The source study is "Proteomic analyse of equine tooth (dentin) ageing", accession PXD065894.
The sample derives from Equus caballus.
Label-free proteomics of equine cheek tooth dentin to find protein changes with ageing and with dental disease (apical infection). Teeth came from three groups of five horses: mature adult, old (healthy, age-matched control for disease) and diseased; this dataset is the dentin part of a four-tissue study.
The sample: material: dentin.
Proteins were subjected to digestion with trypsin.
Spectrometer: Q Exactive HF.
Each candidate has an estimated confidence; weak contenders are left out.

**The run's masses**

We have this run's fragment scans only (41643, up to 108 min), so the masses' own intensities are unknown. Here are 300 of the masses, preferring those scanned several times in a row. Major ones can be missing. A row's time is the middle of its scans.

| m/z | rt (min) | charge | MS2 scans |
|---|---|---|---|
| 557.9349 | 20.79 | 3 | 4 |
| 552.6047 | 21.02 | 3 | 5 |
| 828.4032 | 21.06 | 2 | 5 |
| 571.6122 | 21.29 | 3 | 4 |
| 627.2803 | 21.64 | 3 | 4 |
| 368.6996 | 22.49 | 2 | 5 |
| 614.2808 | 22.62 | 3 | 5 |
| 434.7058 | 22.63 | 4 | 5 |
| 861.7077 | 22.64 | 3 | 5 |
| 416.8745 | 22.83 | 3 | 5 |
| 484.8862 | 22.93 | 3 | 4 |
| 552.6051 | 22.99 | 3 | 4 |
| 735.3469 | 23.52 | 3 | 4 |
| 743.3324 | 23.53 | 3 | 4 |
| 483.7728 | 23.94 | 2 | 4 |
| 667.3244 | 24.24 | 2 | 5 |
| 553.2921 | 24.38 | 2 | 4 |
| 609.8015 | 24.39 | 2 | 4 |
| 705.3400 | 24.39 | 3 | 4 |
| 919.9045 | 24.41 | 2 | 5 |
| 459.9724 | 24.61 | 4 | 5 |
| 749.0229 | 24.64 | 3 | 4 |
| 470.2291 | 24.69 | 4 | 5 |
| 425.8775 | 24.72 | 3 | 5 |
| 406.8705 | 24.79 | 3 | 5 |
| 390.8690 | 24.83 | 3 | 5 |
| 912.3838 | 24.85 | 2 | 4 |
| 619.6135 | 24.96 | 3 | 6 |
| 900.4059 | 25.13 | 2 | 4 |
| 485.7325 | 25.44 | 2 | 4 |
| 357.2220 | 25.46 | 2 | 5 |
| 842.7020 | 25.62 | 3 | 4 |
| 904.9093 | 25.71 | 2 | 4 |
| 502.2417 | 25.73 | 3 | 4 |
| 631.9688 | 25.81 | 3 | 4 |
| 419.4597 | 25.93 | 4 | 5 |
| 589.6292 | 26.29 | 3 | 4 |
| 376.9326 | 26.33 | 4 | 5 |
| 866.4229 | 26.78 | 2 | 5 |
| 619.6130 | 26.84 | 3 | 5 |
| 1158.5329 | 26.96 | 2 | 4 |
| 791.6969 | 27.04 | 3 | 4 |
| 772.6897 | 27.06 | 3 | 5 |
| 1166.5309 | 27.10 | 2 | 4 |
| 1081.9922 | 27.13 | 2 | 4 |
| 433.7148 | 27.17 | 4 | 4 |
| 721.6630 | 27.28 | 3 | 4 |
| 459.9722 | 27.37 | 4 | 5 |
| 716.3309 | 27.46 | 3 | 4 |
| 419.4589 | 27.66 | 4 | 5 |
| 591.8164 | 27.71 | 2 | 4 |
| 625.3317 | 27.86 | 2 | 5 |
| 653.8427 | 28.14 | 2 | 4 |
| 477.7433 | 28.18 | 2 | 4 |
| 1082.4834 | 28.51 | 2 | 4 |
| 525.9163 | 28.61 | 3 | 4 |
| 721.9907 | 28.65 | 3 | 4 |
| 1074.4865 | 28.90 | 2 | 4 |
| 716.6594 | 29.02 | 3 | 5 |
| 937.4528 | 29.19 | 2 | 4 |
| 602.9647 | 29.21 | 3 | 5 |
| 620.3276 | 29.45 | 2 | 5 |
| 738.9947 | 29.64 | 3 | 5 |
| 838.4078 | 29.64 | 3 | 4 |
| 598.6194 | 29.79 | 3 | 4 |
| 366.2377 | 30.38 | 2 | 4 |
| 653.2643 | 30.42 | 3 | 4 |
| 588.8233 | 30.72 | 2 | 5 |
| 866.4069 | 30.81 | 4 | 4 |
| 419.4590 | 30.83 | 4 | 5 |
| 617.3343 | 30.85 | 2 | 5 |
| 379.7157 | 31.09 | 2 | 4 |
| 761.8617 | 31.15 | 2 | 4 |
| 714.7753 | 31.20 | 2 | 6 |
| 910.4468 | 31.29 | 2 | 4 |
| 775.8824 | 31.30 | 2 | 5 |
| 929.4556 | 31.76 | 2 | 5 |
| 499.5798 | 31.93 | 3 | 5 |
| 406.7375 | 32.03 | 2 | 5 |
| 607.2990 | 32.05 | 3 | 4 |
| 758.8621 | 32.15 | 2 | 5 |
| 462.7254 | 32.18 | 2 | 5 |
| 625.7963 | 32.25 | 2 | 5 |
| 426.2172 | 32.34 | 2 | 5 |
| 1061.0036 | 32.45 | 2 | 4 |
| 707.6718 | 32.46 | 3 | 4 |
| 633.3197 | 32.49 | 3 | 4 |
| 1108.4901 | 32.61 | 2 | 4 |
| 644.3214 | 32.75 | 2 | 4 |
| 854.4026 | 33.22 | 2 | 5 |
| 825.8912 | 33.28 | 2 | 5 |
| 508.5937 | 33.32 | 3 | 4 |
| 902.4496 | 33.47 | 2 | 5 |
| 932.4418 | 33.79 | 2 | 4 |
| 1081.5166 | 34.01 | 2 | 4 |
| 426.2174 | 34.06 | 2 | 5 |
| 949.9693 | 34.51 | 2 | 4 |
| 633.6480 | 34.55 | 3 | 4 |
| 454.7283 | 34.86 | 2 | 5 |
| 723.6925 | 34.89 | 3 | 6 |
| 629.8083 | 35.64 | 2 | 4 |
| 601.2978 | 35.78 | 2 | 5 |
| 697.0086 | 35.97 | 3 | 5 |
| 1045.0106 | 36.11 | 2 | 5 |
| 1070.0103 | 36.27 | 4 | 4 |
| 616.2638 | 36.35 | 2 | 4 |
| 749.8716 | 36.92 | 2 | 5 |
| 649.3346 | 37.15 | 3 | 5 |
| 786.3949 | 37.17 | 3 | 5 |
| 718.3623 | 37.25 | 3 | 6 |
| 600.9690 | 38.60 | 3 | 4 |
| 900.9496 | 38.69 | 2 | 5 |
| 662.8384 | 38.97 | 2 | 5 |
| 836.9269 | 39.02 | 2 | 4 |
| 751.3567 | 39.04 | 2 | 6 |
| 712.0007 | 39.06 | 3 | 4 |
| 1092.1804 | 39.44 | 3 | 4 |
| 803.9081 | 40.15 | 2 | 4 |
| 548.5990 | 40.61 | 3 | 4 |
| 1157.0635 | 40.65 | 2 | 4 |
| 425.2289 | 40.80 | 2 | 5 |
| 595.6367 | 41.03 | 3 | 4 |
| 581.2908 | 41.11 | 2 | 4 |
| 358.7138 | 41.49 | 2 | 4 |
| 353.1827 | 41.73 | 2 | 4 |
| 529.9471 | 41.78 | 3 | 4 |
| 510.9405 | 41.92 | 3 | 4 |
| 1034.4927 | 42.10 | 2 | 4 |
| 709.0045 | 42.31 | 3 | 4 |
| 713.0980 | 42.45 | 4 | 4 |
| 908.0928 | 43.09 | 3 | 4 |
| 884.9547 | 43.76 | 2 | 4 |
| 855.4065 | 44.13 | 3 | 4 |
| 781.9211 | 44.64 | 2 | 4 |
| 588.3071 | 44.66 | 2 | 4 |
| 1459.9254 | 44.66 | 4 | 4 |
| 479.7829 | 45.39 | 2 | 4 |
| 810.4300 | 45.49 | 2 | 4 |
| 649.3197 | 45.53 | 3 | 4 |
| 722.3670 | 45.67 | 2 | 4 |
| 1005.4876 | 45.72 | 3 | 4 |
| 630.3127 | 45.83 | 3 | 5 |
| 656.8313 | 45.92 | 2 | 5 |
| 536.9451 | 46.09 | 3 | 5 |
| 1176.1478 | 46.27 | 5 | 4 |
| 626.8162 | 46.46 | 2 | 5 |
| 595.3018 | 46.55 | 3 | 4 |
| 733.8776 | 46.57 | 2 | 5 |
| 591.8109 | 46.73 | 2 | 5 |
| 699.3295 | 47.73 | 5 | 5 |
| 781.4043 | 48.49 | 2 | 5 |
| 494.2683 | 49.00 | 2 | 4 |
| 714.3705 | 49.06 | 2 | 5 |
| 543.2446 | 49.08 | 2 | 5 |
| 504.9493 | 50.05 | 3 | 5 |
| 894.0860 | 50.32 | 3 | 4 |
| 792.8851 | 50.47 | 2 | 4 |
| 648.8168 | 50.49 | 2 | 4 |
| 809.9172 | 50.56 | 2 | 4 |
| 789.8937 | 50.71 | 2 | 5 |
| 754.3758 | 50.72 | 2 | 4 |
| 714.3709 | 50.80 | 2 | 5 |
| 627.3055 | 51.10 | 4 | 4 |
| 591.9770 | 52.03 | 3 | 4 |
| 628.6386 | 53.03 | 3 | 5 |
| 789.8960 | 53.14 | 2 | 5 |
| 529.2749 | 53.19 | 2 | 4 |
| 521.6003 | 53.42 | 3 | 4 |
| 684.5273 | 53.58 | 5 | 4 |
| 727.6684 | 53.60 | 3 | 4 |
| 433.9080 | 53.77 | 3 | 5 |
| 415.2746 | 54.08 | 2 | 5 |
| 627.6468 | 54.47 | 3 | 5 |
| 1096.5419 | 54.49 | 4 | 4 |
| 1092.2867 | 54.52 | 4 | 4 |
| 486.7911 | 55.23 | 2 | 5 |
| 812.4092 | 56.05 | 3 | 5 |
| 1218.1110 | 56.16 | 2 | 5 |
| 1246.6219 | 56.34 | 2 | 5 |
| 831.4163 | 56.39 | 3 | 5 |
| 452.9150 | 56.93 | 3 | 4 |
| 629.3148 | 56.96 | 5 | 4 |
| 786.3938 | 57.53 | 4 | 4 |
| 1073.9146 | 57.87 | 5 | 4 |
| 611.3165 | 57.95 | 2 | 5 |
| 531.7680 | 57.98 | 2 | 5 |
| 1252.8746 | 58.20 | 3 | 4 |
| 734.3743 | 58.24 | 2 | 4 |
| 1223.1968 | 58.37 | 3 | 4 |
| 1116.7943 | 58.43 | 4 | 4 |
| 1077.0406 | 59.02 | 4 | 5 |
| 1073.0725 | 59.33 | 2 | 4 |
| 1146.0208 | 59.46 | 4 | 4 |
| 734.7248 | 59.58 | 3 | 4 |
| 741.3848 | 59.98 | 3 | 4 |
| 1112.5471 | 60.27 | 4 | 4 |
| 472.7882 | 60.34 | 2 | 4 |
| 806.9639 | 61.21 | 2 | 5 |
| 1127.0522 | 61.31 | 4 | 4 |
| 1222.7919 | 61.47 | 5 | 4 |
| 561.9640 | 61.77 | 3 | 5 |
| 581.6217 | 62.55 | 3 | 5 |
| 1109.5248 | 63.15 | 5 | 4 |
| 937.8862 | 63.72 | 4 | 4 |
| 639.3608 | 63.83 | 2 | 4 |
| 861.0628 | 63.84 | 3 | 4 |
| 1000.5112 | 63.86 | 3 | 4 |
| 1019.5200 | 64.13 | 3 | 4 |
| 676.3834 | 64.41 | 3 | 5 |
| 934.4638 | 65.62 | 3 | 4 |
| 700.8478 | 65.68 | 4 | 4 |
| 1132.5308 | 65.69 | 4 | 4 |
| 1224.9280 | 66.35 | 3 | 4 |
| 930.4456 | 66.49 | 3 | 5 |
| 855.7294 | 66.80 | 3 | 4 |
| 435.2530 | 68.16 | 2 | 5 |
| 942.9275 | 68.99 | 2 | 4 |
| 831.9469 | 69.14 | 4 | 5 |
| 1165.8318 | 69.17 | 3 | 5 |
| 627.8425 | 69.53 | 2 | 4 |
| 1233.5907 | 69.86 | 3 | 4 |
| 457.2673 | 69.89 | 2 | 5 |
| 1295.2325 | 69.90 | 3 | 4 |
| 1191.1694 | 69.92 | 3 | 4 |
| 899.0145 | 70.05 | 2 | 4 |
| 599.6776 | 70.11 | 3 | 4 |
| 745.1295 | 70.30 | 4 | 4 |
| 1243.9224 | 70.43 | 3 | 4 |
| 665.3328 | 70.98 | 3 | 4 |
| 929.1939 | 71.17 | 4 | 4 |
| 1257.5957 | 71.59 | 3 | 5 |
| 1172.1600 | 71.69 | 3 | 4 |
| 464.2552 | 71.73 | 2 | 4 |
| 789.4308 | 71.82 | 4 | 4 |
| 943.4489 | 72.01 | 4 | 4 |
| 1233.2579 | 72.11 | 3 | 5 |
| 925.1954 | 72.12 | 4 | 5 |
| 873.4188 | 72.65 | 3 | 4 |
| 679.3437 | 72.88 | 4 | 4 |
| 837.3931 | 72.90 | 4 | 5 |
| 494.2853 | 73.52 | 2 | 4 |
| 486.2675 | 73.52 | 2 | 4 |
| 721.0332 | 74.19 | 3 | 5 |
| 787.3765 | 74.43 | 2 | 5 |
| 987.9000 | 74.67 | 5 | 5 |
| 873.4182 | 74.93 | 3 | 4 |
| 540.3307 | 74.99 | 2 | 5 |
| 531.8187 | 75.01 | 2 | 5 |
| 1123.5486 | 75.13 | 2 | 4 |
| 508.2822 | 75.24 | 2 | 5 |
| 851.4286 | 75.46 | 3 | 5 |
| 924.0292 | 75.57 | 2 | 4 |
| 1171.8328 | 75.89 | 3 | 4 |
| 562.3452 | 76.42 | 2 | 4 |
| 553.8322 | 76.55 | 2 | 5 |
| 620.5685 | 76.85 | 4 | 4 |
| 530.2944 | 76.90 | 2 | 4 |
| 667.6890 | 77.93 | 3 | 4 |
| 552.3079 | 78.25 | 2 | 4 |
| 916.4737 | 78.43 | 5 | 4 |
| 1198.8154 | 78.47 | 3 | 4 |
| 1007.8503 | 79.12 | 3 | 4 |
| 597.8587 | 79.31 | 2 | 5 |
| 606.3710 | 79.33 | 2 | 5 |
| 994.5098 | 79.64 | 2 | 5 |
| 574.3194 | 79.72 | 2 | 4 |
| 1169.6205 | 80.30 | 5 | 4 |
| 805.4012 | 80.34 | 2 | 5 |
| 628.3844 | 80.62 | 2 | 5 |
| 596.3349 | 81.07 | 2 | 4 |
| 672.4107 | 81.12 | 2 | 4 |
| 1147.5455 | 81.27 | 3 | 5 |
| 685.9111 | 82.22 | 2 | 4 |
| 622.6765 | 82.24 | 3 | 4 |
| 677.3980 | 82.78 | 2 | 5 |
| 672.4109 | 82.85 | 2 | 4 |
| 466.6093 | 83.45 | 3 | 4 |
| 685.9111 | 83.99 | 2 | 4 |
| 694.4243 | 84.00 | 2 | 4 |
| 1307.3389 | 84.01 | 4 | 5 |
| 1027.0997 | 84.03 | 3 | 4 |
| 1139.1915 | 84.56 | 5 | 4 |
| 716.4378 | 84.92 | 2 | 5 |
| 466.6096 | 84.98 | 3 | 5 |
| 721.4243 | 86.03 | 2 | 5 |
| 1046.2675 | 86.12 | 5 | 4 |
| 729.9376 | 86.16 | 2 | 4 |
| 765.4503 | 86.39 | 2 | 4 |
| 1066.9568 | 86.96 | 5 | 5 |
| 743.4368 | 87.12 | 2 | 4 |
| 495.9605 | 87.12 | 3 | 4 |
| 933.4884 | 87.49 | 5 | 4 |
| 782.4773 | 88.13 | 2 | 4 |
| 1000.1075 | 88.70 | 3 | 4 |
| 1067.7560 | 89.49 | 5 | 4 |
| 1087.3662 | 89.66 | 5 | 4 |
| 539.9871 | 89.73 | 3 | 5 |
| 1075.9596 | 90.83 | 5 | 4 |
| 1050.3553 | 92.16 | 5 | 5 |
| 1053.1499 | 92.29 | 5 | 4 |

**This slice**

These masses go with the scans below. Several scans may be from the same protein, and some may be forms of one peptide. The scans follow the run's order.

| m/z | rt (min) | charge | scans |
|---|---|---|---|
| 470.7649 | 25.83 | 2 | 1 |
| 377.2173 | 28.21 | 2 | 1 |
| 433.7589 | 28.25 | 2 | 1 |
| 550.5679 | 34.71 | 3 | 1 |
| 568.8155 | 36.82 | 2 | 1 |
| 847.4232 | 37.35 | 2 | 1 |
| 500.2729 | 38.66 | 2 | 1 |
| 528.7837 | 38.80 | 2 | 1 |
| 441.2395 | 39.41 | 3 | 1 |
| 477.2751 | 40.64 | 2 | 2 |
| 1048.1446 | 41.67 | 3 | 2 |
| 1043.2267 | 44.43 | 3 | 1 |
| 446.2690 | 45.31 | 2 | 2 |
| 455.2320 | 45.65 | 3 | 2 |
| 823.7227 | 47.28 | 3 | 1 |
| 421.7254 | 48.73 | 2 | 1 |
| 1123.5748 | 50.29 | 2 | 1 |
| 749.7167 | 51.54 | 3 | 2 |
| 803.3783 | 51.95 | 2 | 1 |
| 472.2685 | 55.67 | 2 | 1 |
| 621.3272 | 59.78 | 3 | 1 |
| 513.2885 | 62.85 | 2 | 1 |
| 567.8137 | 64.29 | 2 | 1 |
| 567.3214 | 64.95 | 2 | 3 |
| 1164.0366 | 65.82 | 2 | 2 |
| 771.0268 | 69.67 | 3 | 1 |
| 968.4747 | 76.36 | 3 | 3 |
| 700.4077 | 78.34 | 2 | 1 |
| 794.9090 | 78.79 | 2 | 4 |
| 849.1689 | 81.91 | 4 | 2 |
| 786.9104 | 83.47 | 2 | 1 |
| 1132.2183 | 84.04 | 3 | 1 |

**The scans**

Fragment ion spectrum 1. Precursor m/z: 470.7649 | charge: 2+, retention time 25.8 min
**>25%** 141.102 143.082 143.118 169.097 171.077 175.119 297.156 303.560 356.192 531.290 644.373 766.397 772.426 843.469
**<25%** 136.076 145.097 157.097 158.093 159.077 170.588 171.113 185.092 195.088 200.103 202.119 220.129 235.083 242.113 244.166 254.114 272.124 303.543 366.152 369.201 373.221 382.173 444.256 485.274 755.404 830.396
Interpretation: PAQLSAPTR, probability 0.99
Fragment matches: y1 +R (175.119) | y3 +PT (373.221) | y4 +A (444.256) | y5 +S (531.290) | y6 +L (644.373) | y7 +Q (772.426) | y8 +A (843.469) | b2 +PA (169.097) | b3 +Q (297.156) | y1-NH3 (158.093) | y3-NH3 (356.192) | y7-NH3 (755.404) | a2 (141.102) | SA internal (159.077) | AQ internal (200.103)

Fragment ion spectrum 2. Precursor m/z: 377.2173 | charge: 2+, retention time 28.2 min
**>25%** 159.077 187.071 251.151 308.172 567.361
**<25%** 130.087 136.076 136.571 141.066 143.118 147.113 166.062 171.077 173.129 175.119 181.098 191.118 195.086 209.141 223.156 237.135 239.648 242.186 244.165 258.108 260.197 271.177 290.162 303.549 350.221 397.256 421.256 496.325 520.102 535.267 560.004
Interpretation: DAAVHLK, probability 0.98
Fragment matches: y1 +K (147.113) | y2 +L (260.197) | y3 +H (397.256) | y4 +V (496.325) | y5 +A (567.361) | b2 +DA (187.071) | b3 +A (258.108) | y1-NH3 (130.087) | y2-H2O (242.186) | a2 (159.077) | VH-CO internal (209.141) | HL-CO internal (223.156) | VH internal (237.135) | HL internal (251.151) | AVH internal (308.172) | VHL internal (350.221) | AVHL internal (421.256)

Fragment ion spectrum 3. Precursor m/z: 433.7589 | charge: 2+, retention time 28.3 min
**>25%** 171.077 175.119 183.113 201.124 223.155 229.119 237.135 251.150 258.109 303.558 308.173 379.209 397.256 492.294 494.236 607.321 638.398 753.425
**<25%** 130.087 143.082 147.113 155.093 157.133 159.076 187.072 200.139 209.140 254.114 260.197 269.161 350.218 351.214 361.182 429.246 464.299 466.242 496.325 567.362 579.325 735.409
Compared with scan 2, this peptide measures about 113.08 Da heavier. Shared peaks include that scan's y1, y2, y3, y4 and y5.
Interpretation: IDAAVHLK, probability 0.99
Fragment matches: y1 +K (147.113) | y2 +L (260.197) | y3 +H (397.256) | y4 +V (496.325) | y5 +A (567.362) | y6 +A (638.398) | y7 +D (753.425) | b2 +ID (229.119) | b6 (607.321) | y1-NH3 (130.087) | y7-H2O (735.409) | a2 (201.124) | a6 (579.325) | AA internal (143.082) | DA-CO internal (159.076) | DA internal (187.072) | VH-CO internal (209.140) | HL-CO internal (223.155) | VH internal (237.135) | HL internal (251.150) | DAA internal (258.109) | AVH internal (308.173) | VHL internal (350.218) | AAVH internal (379.209)

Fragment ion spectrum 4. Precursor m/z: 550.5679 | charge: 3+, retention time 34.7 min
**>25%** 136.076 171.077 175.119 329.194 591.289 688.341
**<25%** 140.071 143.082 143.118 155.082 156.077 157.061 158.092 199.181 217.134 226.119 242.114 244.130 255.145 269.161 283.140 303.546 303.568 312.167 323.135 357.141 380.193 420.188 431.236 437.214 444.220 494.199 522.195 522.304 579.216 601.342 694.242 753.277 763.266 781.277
Interpretation: ETGDHGDSYPFDGPR, probability 0.90
Fragment matches: y1 +R (175.119) | y3 +GP (329.194) | y4 +D (444.220) | y5 +F (591.289) | y6 +P (688.341) | y1-NH3 (158.092) | y2-NH3 (255.145) | y3-NH3 (312.167) | b5-H2O (522.195) | b6-H2O (579.216) | b7-H2O (694.242) | b8-H2O (781.277) | GP internal (155.082) | imm(Y) (136.076)

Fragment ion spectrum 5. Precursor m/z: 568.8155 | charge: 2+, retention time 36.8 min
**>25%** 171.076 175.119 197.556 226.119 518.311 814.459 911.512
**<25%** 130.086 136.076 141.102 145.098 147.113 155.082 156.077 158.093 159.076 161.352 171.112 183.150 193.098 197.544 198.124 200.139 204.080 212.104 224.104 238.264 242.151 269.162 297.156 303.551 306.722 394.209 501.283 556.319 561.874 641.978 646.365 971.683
Interpretation: PQPPAQPVFR, probability 0.99
Fragment matches: y1 +R (175.119) | y4 +PVF (518.311) | y5 +Q (646.365) | y7 +PA (814.459) | y8 +P (911.512) | b2 +PQ (226.119) | y1-NH3 (158.093) | y4-NH3 (501.283) | a2 (198.124) | PAQ internal (297.156) | QPPA internal (394.209)

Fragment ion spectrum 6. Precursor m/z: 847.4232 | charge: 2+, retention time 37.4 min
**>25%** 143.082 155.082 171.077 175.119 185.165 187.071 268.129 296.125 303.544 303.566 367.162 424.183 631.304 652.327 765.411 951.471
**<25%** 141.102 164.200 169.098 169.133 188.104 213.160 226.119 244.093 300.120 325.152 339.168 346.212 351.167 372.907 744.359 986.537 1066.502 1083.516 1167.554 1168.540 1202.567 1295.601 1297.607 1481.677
Interpretation: VLGEGATDGEISTTSTR, probability 0.90
Fragment matches: y1 +R (175.119) | y6 (652.327) | y7 +I (765.411) | y9 +GE (951.471) | y10 +D (1066.502) | y11 +T (1167.554) | y13 +GA (1295.601) | y15 +GE (1481.677) | b2 +VL (213.160) | a2 (185.165) | GEG internal (244.093)

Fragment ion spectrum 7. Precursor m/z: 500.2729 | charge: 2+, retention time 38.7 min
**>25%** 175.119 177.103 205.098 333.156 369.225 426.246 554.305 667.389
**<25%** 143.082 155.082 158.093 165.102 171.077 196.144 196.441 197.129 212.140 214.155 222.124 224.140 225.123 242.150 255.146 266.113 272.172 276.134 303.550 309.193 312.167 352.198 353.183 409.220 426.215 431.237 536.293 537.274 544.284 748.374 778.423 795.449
Interpretation: GFQIQGPPR, probability 0.99
Fragment matches: y1 +R (175.119) | y2 +P (272.172) | y3 +P (369.225) | y4 +G (426.246) | y5 +Q (554.305) | y6 +I (667.389) | y7 +Q (795.449) | b2 +GF (205.098) | b3 +Q (333.156) | y1-NH3 (158.093) | y2-NH3 (255.146) | y3-NH3 (352.198) | y4-NH3 (409.220) | y5-NH3 (537.274) | y7-NH3 (778.423) | a2 (177.103) | GP internal (155.082) | QI-CO internal (214.155) | QI internal (242.150) | FQ internal (276.134)

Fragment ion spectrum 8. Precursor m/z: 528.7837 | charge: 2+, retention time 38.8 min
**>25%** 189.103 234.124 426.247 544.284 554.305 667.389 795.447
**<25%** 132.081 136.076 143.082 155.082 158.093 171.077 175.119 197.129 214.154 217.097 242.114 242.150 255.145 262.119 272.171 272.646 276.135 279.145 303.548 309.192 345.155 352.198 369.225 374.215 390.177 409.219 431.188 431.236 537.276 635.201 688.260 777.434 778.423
Relative to scan 7, the neutral mass is about 57.02 Da heavier. Shared peaks include that scan's y1, y2, y3, y4, y5, y6 and y7. Shifted by that mass: that scan's b2 to 262.119, b3 to 390.177.
Interpretation: (cam)-GFQIQGPPR, probability 0.70 / another sequence or form, probability 0.30
Fragment matches: y1 +R (175.119) | y2 +P (272.171) | y3 +P (369.225) | y4 +G (426.247) | y5 +Q (554.305) | y6 +I (667.389) | y7 +Q (795.447) | b2 +(cam)-GF (262.119) | b3 +Q (390.177) | y1-NH3 (158.093) | y2-NH3 (255.145) | y3-NH3 (352.198) | y4-NH3 (409.219) | y5-NH3 (537.276) | y7-NH3 (778.423) | a2 (234.124) | GP internal (155.082) | QI-CO internal (214.154) | QI internal (242.150) | FQ internal (276.135)

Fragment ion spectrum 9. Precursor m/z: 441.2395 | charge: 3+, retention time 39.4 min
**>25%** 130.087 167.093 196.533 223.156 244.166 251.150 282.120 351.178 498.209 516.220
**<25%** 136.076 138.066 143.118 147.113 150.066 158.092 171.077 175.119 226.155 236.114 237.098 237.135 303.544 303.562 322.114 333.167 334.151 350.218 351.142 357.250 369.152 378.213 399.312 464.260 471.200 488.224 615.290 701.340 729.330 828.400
Interpretation: (cam)-HSSFVNVHLPK, probability 0.40 / H(cam)SSFVNVHLPK, probability 0.30 / another sequence or form, probability 0.30
Fragment matches, assuming the first: y1 +K (147.113) | y2 +P (244.166) | y3 +L (357.250) | b2 +(cam)-HS (282.120) | b3 +S (369.152) | b4 +F (516.220) | b5 +V (615.290) | b6 +N (729.330) | b7 +V (828.400) | y1-NH3 (130.087) | y2-H2O (226.155) | b3-H2O (351.142) | b4-H2O (498.209) | a1 (167.093) | a4 (488.224) | a6 (701.340) | HL-CO internal (223.156) | VH internal (237.135) | HL internal (251.150) | VHL internal (350.218) | NVH internal (351.178) | NVHL internal (464.260)

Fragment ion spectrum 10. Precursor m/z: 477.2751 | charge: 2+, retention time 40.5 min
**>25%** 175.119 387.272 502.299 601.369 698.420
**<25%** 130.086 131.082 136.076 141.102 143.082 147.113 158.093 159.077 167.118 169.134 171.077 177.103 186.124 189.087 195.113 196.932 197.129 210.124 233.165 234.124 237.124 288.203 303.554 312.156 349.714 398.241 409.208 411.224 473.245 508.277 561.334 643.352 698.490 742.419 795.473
Interpretation: GTPPVDVLR, probability 0.99
Fragment matches: y1 +R (175.119) | y2 +L (288.203) | y3 +V (387.272) | y4 +D (502.299) | y5 +V (601.369) | y6 +P (698.420) | y6 2+ (349.714) | y7 +P (795.473) | y7 2+ (398.241) | b2 +GT (159.077) | y1-NH3 (158.093) | a2 (131.082) | PP-CO internal (167.118) | PV-CO internal (169.134) | PP internal (195.113) | PV internal (197.129) | PVD internal (312.156) | PPVD internal (409.208) | PVDV internal (411.224) | PPVDV internal (508.277)

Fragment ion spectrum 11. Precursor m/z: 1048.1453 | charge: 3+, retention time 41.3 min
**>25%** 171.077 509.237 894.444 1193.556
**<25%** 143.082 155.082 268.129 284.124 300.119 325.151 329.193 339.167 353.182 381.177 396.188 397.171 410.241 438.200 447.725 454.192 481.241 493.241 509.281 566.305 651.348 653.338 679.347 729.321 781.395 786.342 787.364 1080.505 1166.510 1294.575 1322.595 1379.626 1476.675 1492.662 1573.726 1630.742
Interpretation: EIQEAEQAIEELESMC(cam)KTFPESC(cam)AKGK, probability 0.25 / another sequence or form, probability 0.75
Fragment matches: y14 (1630.742) | y7-H2O 2+ (381.177) | b3-H2O (353.182)

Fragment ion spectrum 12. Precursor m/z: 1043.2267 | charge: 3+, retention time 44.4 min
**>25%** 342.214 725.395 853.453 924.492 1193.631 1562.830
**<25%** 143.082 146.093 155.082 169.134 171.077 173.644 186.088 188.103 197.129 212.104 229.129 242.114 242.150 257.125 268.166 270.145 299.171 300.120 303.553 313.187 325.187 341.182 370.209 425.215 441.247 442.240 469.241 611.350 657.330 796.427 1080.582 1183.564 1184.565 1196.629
Interpretation: unidentified

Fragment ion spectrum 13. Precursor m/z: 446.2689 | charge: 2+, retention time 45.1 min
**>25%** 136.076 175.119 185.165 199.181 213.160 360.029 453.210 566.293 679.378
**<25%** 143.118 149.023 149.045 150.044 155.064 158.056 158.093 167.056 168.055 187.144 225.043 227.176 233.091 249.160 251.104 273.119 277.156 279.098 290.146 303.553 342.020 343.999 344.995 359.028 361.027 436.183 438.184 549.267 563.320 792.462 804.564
Interpretation: VLIIYDR, probability 0.99
Fragment matches: y1 +R (175.119) | y2 +D (290.146) | y3 +Y (453.210) | y4 +I (566.293) | y5 +I (679.378) | y6 +L (792.462) | b2 +VL (213.160) | y1-NH3 (158.093) | y2-NH3 (273.119) | y3-NH3 (436.183) | y4-NH3 (549.267) | a2 (185.165) | LI-CO internal (199.181) | LI internal (227.176) | IY-CO internal (249.160) | YD-CO internal (251.104) | IY internal (277.156) | YD internal (279.098) | imm(Y) (136.076)

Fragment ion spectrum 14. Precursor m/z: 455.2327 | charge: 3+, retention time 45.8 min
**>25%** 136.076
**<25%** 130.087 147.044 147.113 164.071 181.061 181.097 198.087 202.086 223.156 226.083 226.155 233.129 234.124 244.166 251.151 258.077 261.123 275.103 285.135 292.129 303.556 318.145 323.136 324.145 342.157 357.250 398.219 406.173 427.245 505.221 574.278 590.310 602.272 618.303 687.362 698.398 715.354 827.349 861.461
Interpretation: YQNPYGFHLPK, probability 0.99
Fragment matches: y1 +K (147.113) | y2 +P (244.166) | y3 +L (357.250) | y6 +GFH (698.398) | y7 +Y (861.461) | b2 +YQ (292.129) | b3 +N (406.173) | y1-NH3 (130.087) | y2-H2O (226.155) | b2-NH3 (275.103) | HL-CO internal (223.156) | PY-CO internal (233.129) | HL internal (251.151) | PY internal (261.123) | FH internal (285.135) | PYG internal (318.145) | GFH internal (342.157) | FHL internal (398.219) | YGFH internal (505.221) | PYGFH internal (602.272) | PYGFHL internal (715.354) | imm(Y) (136.076)

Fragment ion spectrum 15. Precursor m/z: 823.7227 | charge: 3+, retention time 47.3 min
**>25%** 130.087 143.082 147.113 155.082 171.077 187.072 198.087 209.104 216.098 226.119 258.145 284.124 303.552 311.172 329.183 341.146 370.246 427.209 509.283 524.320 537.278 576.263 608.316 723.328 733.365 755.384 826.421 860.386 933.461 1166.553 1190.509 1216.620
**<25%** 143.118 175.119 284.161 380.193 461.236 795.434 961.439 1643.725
Interpretation: (cam)-GTLAHAFAPGEGLGGDTHFDNAEK, probability 0.75 / another sequence or form, probability 0.25
Fragment matches: y1 +K (147.113) | y4 +NAE (461.236) | y5 +D (576.263) | y6 +F (723.328) | y7 +H (860.386) | y8 +T (961.439) | y11 +GGD (1190.509) | y16 (1643.725) | b2 +(cam)-GT (216.098) | b3 +L (329.183) | b5 +AH (537.278) | b6 +A (608.316) | b7 +F (755.384) | b8 +A (826.421) | b12 (1166.553) | y1-NH3 (130.087) | y2-H2O (258.145) | b2-H2O (198.087) | b3-H2O (311.172) | a5 (509.283) | PG internal (155.082) | GE internal (187.072) | AH internal (209.104) | APG internal (226.119) | PGE internal (284.124) | PGEG internal (341.146) | AHAF internal (427.209)

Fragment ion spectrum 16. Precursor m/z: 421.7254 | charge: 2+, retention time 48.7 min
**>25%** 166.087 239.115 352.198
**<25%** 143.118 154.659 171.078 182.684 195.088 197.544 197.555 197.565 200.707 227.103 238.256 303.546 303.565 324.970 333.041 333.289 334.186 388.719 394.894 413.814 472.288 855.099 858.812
Interpretation: THIPEVF, probability 0.65 / another sequence or form, probability 0.35
Fragment matches: y1 +F (166.087) | b2 +TH (239.115) | b3 +I (352.198) | b3-H2O (334.186) | PE internal (227.103)

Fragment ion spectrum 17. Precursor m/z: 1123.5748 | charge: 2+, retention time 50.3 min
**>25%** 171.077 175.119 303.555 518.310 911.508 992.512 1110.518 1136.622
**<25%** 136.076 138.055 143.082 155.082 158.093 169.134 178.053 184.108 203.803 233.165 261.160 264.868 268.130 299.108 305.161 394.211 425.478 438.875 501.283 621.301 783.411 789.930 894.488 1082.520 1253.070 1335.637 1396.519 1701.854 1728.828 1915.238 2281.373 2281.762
Relative to scan 5, the neutral mass is about 1109.52 Da heavier. Recurring here: scan 5's y1, y4 and y8. Moved by the same mass: that scan's b2 to 1335.637 (b11 here).
Interpretation: FLYEDQTGRPQPPAQPVFR, probability 0.90
Fragment matches: y1 +R (175.119) | y4 +PVF (518.310) | y8 (911.508) | y10 +PQ (1136.622) | y14 2+ (789.930) | b2 +FL (261.160) | b9 (1110.518) | b11 +PQ (1335.637) | b15 (1728.828) | y1-NH3 (158.093) | y2-NH3 (305.161) | y4-NH3 (501.283) | y8-NH3 (894.488) | a2 (233.165) | a9 (1082.520) | QPPA internal (394.211) | imm(Y) (136.076)

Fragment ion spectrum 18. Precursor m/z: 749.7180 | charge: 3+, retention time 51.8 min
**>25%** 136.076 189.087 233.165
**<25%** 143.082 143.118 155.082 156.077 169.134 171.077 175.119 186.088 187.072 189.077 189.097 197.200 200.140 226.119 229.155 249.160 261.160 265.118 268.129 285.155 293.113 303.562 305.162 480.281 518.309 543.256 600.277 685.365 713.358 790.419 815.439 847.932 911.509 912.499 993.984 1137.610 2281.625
Relative to scan 17, this peptide measures about 1.00 Da heavier. Recurring here: that scan's b2, y1 and y4. Shifted by that mass, divided by the ion's charge: scan 17's y8 to 912.499, y10 to 1137.610, y14 2+ to 790.419.
Interpretation: FLYEDQTGRPQPPAQ(deam)PVFR, probability 0.85 / another sequence or form, probability 0.15
Fragment matches: y1 +R (175.119) | y4 +PVF (518.309) | y7 +PAQ(deam) (815.439) | y8 +P (912.499) | y10 +PQ (1137.610) | y14 2+ (790.419) | y15 2+ +D (847.932) | y17 2+ +YE (993.984) | b2 +FL (261.160) | y2-NH3 (305.162) | a2 (233.165) | PQ internal (226.119) | YE-CO internal (265.118) | YE internal (293.113) | imm(Y) (136.076)

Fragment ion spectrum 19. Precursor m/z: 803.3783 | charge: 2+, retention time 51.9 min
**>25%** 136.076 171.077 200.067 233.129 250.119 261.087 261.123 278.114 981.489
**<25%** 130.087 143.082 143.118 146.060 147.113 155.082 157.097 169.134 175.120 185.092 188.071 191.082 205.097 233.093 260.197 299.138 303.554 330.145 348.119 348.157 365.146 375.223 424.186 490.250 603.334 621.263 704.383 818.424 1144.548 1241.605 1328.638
Interpretation: NYSPYYNTIDDLK, probability 0.99
Fragment matches: y1 +K (147.113) | y2 +L (260.197) | y3 +D (375.223) | y4 +D (490.250) | y5 +I (603.334) | y6 +T (704.383) | y7 +N (818.424) | y8 +Y (981.489) | y9 +Y (1144.548) | y10 +P (1241.605) | y11 +S (1328.638) | b2 +NY (278.114) | b3 +S (365.146) | y1-NH3 (130.087) | b2-NH3 (261.087) | b3-NH3 (348.119) | a2 (250.119) | SP-CO internal (157.097) | SP internal (185.092) | PY-CO internal (233.129) | PY internal (261.123) | YSP-H2O internal (330.145) | YSP internal (348.157) | PYY internal (424.186) | imm(Y) (136.076)

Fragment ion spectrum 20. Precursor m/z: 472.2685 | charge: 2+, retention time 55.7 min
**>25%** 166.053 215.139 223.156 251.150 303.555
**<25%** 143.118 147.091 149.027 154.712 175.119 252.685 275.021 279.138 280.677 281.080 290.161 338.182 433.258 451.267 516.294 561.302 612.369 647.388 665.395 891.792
Interpretation: HLSLLTIM(ox), probability 0.99
Fragment matches: y1 +M(ox) (166.053) | y2 +I (279.138) | b2 +HL (251.150) | b3 +S (338.182) | b4 +L (451.267) | b6 +LT (665.395) | y2-CH4SO (215.139) | b4-H2O (433.258) | b6-H2O (647.388) | a2 (223.156)

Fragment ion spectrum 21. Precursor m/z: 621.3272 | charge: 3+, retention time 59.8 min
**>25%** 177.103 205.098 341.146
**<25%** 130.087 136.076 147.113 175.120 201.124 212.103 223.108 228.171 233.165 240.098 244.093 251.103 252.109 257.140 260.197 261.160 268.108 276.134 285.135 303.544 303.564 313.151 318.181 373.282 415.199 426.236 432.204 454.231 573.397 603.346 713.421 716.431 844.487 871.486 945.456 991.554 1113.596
Interpretation: GFLFFHNQGTPNEIIK, probability 0.99
Fragment matches: y1 +K (147.113) | y2 +I (260.197) | y3 +I (373.282) | y6 +PNE (713.421) | y8 +GT (871.486) | y10 +NQ (1113.596) | b2 +GF (205.098) | b3 +L (318.181) | y1-NH3 (130.087) | a2 (177.103) | PN internal (212.103) | FL-CO internal (233.165) | NE internal (244.093) | HN internal (252.109) | FH-CO internal (257.140) | FL internal (261.160) | FH internal (285.135) | TPN internal (313.151) | PNE internal (341.146) | FFH internal (432.204) | PNEI internal (454.231)

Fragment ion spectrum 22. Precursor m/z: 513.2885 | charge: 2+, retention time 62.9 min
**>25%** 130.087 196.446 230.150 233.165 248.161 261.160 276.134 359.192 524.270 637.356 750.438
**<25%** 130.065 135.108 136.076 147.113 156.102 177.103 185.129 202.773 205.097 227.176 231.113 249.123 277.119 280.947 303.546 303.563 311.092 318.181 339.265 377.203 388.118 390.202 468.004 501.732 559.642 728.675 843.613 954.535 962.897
Interpretation: AGFLLFETK, probability 0.99
Fragment matches: y1 +K (147.113) | y2 +T (248.161) | y3 +E (377.203) | y4 +F (524.270) | y5 +L (637.356) | y6 +L (750.438) | y8 +GF (954.535) | b3 +AGF (276.134) | y1-NH3 (130.087) | y2-H2O (230.150) | y3-H2O (359.192) | GF-CO internal (177.103) | GF internal (205.097) | LL internal (227.176) | FL-CO internal (233.165) | FE-CO internal (249.123) | FL internal (261.160) | FE internal (277.119) | GFL internal (318.181) | LFE internal (390.202)

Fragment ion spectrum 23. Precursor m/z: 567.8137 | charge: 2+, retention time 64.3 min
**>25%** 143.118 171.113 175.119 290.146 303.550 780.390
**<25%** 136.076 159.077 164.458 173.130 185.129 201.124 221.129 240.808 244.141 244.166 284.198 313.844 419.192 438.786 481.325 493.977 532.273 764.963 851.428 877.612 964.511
Interpretation: GILATFLEN(deam)R, probability 0.99
Fragment matches: y1 +R (175.119) | y2 +N(deam) (290.146) | y3 +E (419.192) | y4 +L (532.273) | y6 +TF (780.390) | y7 +A (851.428) | y8 +L (964.511) | b2 +GI (171.113) | b3 +L (284.198) | a2 (143.118) | LA internal (185.129)

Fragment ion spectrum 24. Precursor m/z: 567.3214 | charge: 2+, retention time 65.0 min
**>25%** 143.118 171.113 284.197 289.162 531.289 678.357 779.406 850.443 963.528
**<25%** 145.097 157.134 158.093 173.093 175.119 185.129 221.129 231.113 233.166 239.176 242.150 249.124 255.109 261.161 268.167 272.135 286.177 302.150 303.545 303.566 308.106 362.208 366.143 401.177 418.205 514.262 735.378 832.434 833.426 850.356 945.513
Compared with scan 23, the neutral mass is about 0.98 Da lighter. Recurring here: scan 23's b2, b3 and y1. Moved by the same mass: scan 23's y2 to 289.162, y3 to 418.205, y4 to 531.289, y6 to 779.406, y7 to 850.443.
Interpretation: GILATFLENR, probability 0.99
Fragment matches: y1 +R (175.119) | y2 +N (289.162) | y3 +E (418.205) | y4 +L (531.289) | y5 +F (678.357) | y6 +T (779.406) | y7 +A (850.443) | y8 +L (963.528) | b2 +GI (171.113) | b3 +L (284.197) | y1-NH3 (158.093) | y2-NH3 (272.135) | y3-NH3 (401.177) | y4-NH3 (514.262) | y7-H2O (832.434) | y8-H2O (945.513) | a2 (143.118) | AT-CO internal (145.097) | LA-CO internal (157.134) | AT internal (173.093) | LA internal (185.129) | TF-CO internal (221.129) | TF-H2O internal (231.113) | FL-CO internal (233.166) | TF internal (249.124) | FL internal (261.161) | LAT-H2O internal (268.167) | LAT internal (286.177) | TFL internal (362.208)

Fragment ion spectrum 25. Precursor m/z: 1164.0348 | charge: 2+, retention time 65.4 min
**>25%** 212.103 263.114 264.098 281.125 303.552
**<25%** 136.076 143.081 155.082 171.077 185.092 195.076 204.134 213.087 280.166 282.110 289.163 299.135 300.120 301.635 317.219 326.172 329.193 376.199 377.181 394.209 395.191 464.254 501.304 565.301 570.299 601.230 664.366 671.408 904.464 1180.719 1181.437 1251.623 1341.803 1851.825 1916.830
Interpretation: NPSIPDLC(cam)DSGSSFDAVTM(ox)LGK, probability 0.90
Fragment matches: y2 +GK (204.134) | y3 +L (317.219) | y4 +M(ox) (464.254) | y5 +T (565.301) | y6 +V (664.366) | b2 +NP (212.103) | b3 +S (299.135) | y5-CH4SO (501.304) | y7-CH4SO (671.408) | y13-CH4SO (1251.623) | b2-NH3 (195.076) | b3-H2O (281.125) | b3-NH3 (282.110) | b4-H2O (394.209) | b4-NH3 (395.191) | PS internal (185.092) | PD internal (213.087) | IPD internal (326.172) | PDLC(cam)D internal (601.230)

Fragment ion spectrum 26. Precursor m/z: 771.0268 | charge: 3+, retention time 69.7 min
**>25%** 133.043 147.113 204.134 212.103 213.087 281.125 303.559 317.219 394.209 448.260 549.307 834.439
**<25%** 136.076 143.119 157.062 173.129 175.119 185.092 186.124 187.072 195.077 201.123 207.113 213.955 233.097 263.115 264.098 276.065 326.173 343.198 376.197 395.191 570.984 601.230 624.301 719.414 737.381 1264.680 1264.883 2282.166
Compared with scan 25, the neutral mass is about 16.00 Da lighter. The peaks in common include that scan's b2, y2 and y3. Moved by the same mass: scan 25's y4 to 448.260, y5 to 549.307.
Interpretation: NPSIPDLC(cam)DSGSSFDAVTMLGK, probability 0.90
Fragment matches: y1 +K (147.113) | y2 +G (204.134) | y3 +L (317.219) | y4 +M (448.260) | y5 +T (549.307) | y7 +AV (719.414) | y8 +D (834.439) | b2 +NP (212.103) | b6 (624.301) | b7 +L (737.381) | y2-H2O (186.124) | b2-NH3 (195.077) | b3-H2O (281.125) | b4-H2O (394.209) | b4-NH3 (395.191) | SI-CO internal (173.129) | PS internal (185.092) | DA internal (187.072) | SI internal (201.123) | PD internal (213.087) | TM internal (233.097) | C(cam)D internal (276.065) | IPD internal (326.173) | PDLC(cam)D internal (601.230) | imm(C(cam)) (133.043)

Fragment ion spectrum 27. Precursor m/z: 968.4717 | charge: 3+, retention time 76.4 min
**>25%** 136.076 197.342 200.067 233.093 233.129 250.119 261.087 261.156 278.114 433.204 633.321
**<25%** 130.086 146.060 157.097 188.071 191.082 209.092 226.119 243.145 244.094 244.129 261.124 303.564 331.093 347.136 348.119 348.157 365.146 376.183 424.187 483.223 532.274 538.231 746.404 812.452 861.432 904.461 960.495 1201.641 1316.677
Interpretation: NYSPYYNTIDDLKDQIVDLTVGN(deam)NK, probability 0.98
Fragment matches: y2 +NK (261.156) | y3 +N(deam) (376.183) | y4 +G (433.204) | y5 +V (532.274) | y6 +T (633.321) | y7 +L (746.404) | y8 +D (861.432) | y9 +V (960.495) | y11 +QI (1201.641) | y12 +D (1316.677) | b2 +NY (278.114) | b3 +S (365.146) | y1-NH3 (130.086) | y2-H2O (243.145) | y2-NH3 (244.129) | b2-NH3 (261.087) | b3-H2O (347.136) | b3-NH3 (348.119) | a2 (250.119) | VG internal (157.097) | PY-CO internal (233.129) | DQ internal (244.094) | PY internal (261.124) | YSP internal (348.157) | PYY internal (424.187) | PYYN internal (538.231) | imm(Y) (136.076)

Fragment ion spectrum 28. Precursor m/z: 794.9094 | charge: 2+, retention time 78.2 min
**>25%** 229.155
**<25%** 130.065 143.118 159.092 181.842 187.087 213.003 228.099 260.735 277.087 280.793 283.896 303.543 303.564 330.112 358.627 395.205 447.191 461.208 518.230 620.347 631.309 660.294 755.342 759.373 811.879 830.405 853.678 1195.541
Interpretation: AVEM(ox)ALQAWSSAVPL, probability 0.85 / another sequence or form, probability 0.15
Fragment matches: y2 +PL (229.155) | b4 (447.191) | b5 +A (518.230) | b6 +L (631.309) | b7 +Q (759.373) | b8 +A (830.405) | a2 (143.118) | EM(ox) internal (277.087) | EM(ox)AL internal (461.208) | imm(W) (159.092)

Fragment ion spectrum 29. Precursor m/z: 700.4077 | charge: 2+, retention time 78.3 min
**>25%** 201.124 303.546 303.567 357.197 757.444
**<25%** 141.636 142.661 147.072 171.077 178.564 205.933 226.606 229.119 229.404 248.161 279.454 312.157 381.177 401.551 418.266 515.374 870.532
Interpretation: DLTSILPELGITK, probability 0.90
Fragment matches: y2 +TK (248.161) | y4 +GI (418.266) | y7 +PEL (757.444) | y8 +L (870.532) | b2 +DL (229.119) | b3-H2O (312.157) | a2 (201.124)

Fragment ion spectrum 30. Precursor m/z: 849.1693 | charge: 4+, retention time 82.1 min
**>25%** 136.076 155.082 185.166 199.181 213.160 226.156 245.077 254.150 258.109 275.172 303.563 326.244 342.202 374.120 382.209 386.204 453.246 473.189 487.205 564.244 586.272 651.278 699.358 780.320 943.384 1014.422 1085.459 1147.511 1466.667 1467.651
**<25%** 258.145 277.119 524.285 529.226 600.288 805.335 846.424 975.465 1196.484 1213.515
Interpretation: ILDEEVFEGDVQELVIVPGVQAAYESC(cam)EQK, probability 0.99
Fragment matches: y2 +QK (275.172) | y4 +C(cam)E (564.244) | y5 +S (651.278) | y6 +E (780.320) | y7 +Y (943.384) | y8 +A (1014.422) | y9 +A (1085.459) | y10 +Q (1213.515) | y13 +PGV (1466.667) | b3 +ILD (342.202) | b5 +EE (600.288) | b6 +V (699.358) | b7 +F (846.424) | b8 +E (975.465) | b10 +GD (1147.511) | y2-NH3 (258.145) | y3-H2O (386.204) | y10-NH3 (1196.484) | a2 (199.181) | PG internal (155.082) | LV-CO internal (185.166) | LV internal (213.160) | DE internal (245.077) | VPG internal (254.150) | QE internal (258.109) | FE internal (277.119) | LVI internal (326.244) | DEE internal (374.120) | PGVQ internal (382.209) | PGVQA internal (453.246) | DEEV internal (473.189) | LDEE internal (487.205) | PGVQAA internal (524.285) | imm(Y) (136.076)

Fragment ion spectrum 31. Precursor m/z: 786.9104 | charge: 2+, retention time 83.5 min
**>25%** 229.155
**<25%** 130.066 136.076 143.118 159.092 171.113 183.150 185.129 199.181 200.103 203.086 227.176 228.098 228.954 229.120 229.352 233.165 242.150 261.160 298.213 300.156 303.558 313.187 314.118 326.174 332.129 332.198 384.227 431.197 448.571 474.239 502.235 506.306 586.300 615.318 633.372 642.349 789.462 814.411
Relative to scan 28, the neutral mass is about 16.00 Da lighter. Shared peaks include scan 28's y2. Shifted by that mass: scan 28's b4 to 431.197, b5 to 502.235, b6 to 615.318, b8 to 814.411.
Interpretation: AVEMALQAWSSAVPL, probability 0.99
Fragment matches: y2 +PL (229.155) | b2 +AV (171.113) | b3 +E (300.156) | b4 +M (431.197) | b5 +A (502.235) | b6 +L (615.318) | b8 +QA (814.411) | a2 (143.118) | a5 (474.239) | AL internal (185.129) | QA internal (200.103) | MA internal (203.086) | VE internal (229.120) | LQ internal (242.150) | ALQ internal (313.187) | EMA-H2O internal (314.118) | EMA internal (332.129) | ALQA internal (384.227) | imm(W) (159.092)

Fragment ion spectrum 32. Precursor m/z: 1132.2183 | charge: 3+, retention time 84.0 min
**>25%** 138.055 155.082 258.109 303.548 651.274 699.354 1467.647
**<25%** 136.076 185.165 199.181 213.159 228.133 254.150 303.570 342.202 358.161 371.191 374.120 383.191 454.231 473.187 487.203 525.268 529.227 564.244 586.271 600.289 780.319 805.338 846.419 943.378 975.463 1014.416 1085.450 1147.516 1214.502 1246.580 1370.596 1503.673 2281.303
Compared with scan 30, the neutral mass is about 0.98 Da heavier. The peaks in common include that scan's b8, b10, y4, y5, y6, y7, y8 and y9. Shifted by that mass: that scan's y10 to 1214.502, y13 to 1467.647.
Interpretation: ILDEEVFEGDVQELVIVPGVQ(deam)AAYESC(cam)EQK, probability 0.99
Fragment matches: y4 (564.244) | y5 +S (651.274) | y6 +E (780.319) | y7 +Y (943.378) | y8 +A (1014.416) | y9 +A (1085.450) | y10 +Q(deam) (1214.502) | y12 +GV (1370.596) | y13 +P (1467.647) | b3 +ILD (342.202) | b5 +EE (600.289) | b6 +V (699.354) | b7 +F (846.419) | b8 +E (975.463) | b10 +GD (1147.516) | b11 +V (1246.580) | b13 +QE (1503.673) | a2 (199.181) | PG internal (155.082) | LV-CO internal (185.165) | LV internal (213.159) | VQ internal (228.133) | VPG internal (254.150) | QE internal (258.109) | LDE internal (358.161) | QEL internal (371.191) | DEE internal (374.120) | PGVQ(deam) internal (383.191) | PGVQ(deam)A internal (454.231) | DEEV internal (473.187) | LDEE internal (487.203) | PGVQ(deam)AA internal (525.268) | imm(Y) (136.076)

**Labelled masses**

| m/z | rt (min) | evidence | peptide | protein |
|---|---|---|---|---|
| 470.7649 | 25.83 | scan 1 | PAQLSAPTR | COL11A2 |
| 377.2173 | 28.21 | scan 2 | DAAVHLK | MMP20 |
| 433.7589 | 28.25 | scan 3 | IDAAVHLK | MMP20 |
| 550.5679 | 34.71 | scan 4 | ETGDHGDSYPFDGPR | MMP20 |
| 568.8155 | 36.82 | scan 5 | PQPPAQPVFR | COL11A2 |
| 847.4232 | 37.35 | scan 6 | VLGEGATDGEISTTSTR | AMBP |
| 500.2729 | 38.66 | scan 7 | GFQIQGPPR | MMP20 |
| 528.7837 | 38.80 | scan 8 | (cam)-GFQIQGPPR (uncertain) | MMP20, if the peptide is right |
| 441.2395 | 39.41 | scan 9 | (cam)-HSSFVNVHLPK (only a guess) | SERPINA1, if the peptide is right |
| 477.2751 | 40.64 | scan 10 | GTPPVDVLR | COL11A2 |
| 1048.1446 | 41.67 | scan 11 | EIQEAEQAIEELESMC(cam)KTFPESC(cam)AKGK (only a guess) | - |
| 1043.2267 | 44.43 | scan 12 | unassigned | - |
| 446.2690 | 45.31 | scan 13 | VLIIYDR | SERPINA1 |
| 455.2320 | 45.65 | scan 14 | YQNPYGFHLPK | MMP20 |
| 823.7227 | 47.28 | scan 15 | (cam)-GTLAHAFAPGEGLGGDTHFDNAEK (uncertain) | MMP20, if the peptide is right |
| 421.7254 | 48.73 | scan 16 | THIPEVF (uncertain) | Vitamin D-binding protein (F6T0P6), if the peptide is right |
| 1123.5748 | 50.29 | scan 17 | FLYEDQTGRPQPPAQPVFR | COL11A2 |
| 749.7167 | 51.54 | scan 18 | FLYEDQTGRPQPPAQ(deam)PVFR | COL11A2 |
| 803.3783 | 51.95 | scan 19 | NYSPYYNTIDDLK | KRT9 of Homo sapiens (or a close relative), a contaminant |
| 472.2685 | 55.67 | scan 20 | HLSLLTIM(ox) | Vitamin D-binding protein (F6T0P6) |
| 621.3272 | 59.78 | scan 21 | GFLFFHNQGTPNEIIK | OLFML1 |
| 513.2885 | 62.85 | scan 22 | AGFLLFETK | C1QTNF3 |
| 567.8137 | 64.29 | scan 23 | GILATFLEN(deam)R | SERPINA1 |
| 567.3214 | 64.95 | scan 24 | GILATFLENR | SERPINA1 |
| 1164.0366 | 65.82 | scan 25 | NPSIPDLC(cam)DSGSSFDAVTM(ox)LGK | MMP20 |
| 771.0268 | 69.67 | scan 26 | NPSIPDLC(cam)DSGSSFDAVTMLGK | MMP20 |
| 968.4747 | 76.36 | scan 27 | NYSPYYNTIDDLKDQIVDLTVGN(deam)NK | KRT9 of Homo sapiens (or a close relative), a contaminant |
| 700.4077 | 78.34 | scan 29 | DLTSILPELGITK | SERPINA1 |
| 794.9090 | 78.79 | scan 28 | AVEM(ox)ALQAWSSAVPL | MMP20 |
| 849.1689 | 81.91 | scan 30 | ILDEEVFEGDVQELVIVPGVQAAYESC(cam)EQK | COL11A2 |
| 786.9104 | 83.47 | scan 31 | AVEMALQAWSSAVPL | MMP20 |
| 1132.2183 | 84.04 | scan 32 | ILDEEVFEGDVQELVIVPGVQ(deam)AAYESC(cam)EQK | COL11A2 |

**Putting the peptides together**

- Scans 1, 5, 10, 17, 18, 30 and 32: 5 peptides of Collagen alpha-2(XI) chain (COL11A2, A0A9L0SVZ6). These scans cover residues 28-36, 65-73, 122-140 and 195-224 of its 1794 residues.
- Scans 2, 3, 4, 7, 14, 25, 26, 28 and 31: 7 peptides of Matrix metallopeptidase 20 (MMP20, F7BFH0). These scans cover residues 141-155, 172-186, 250-260, 289-310, 372-380 and 394-401 of its 483 residues. Scans 8 and 15 may belong here too.
- Scans 13, 23, 24 and 29: 3 peptides of Serpin family A member 1 (SERPINA1, A0A5F5PRE7). These scans cover residues 297-306, 366-378 and 439-445 of its 462 residues. Scan 9 may belong here too.
- Scans 19 and 27: 2 peptides of Keratin, type I cytoskeletal 9 (KRT9, P35527, Homo sapiens), a common contaminant. These scans cover residues 200-224 of its 623 residues.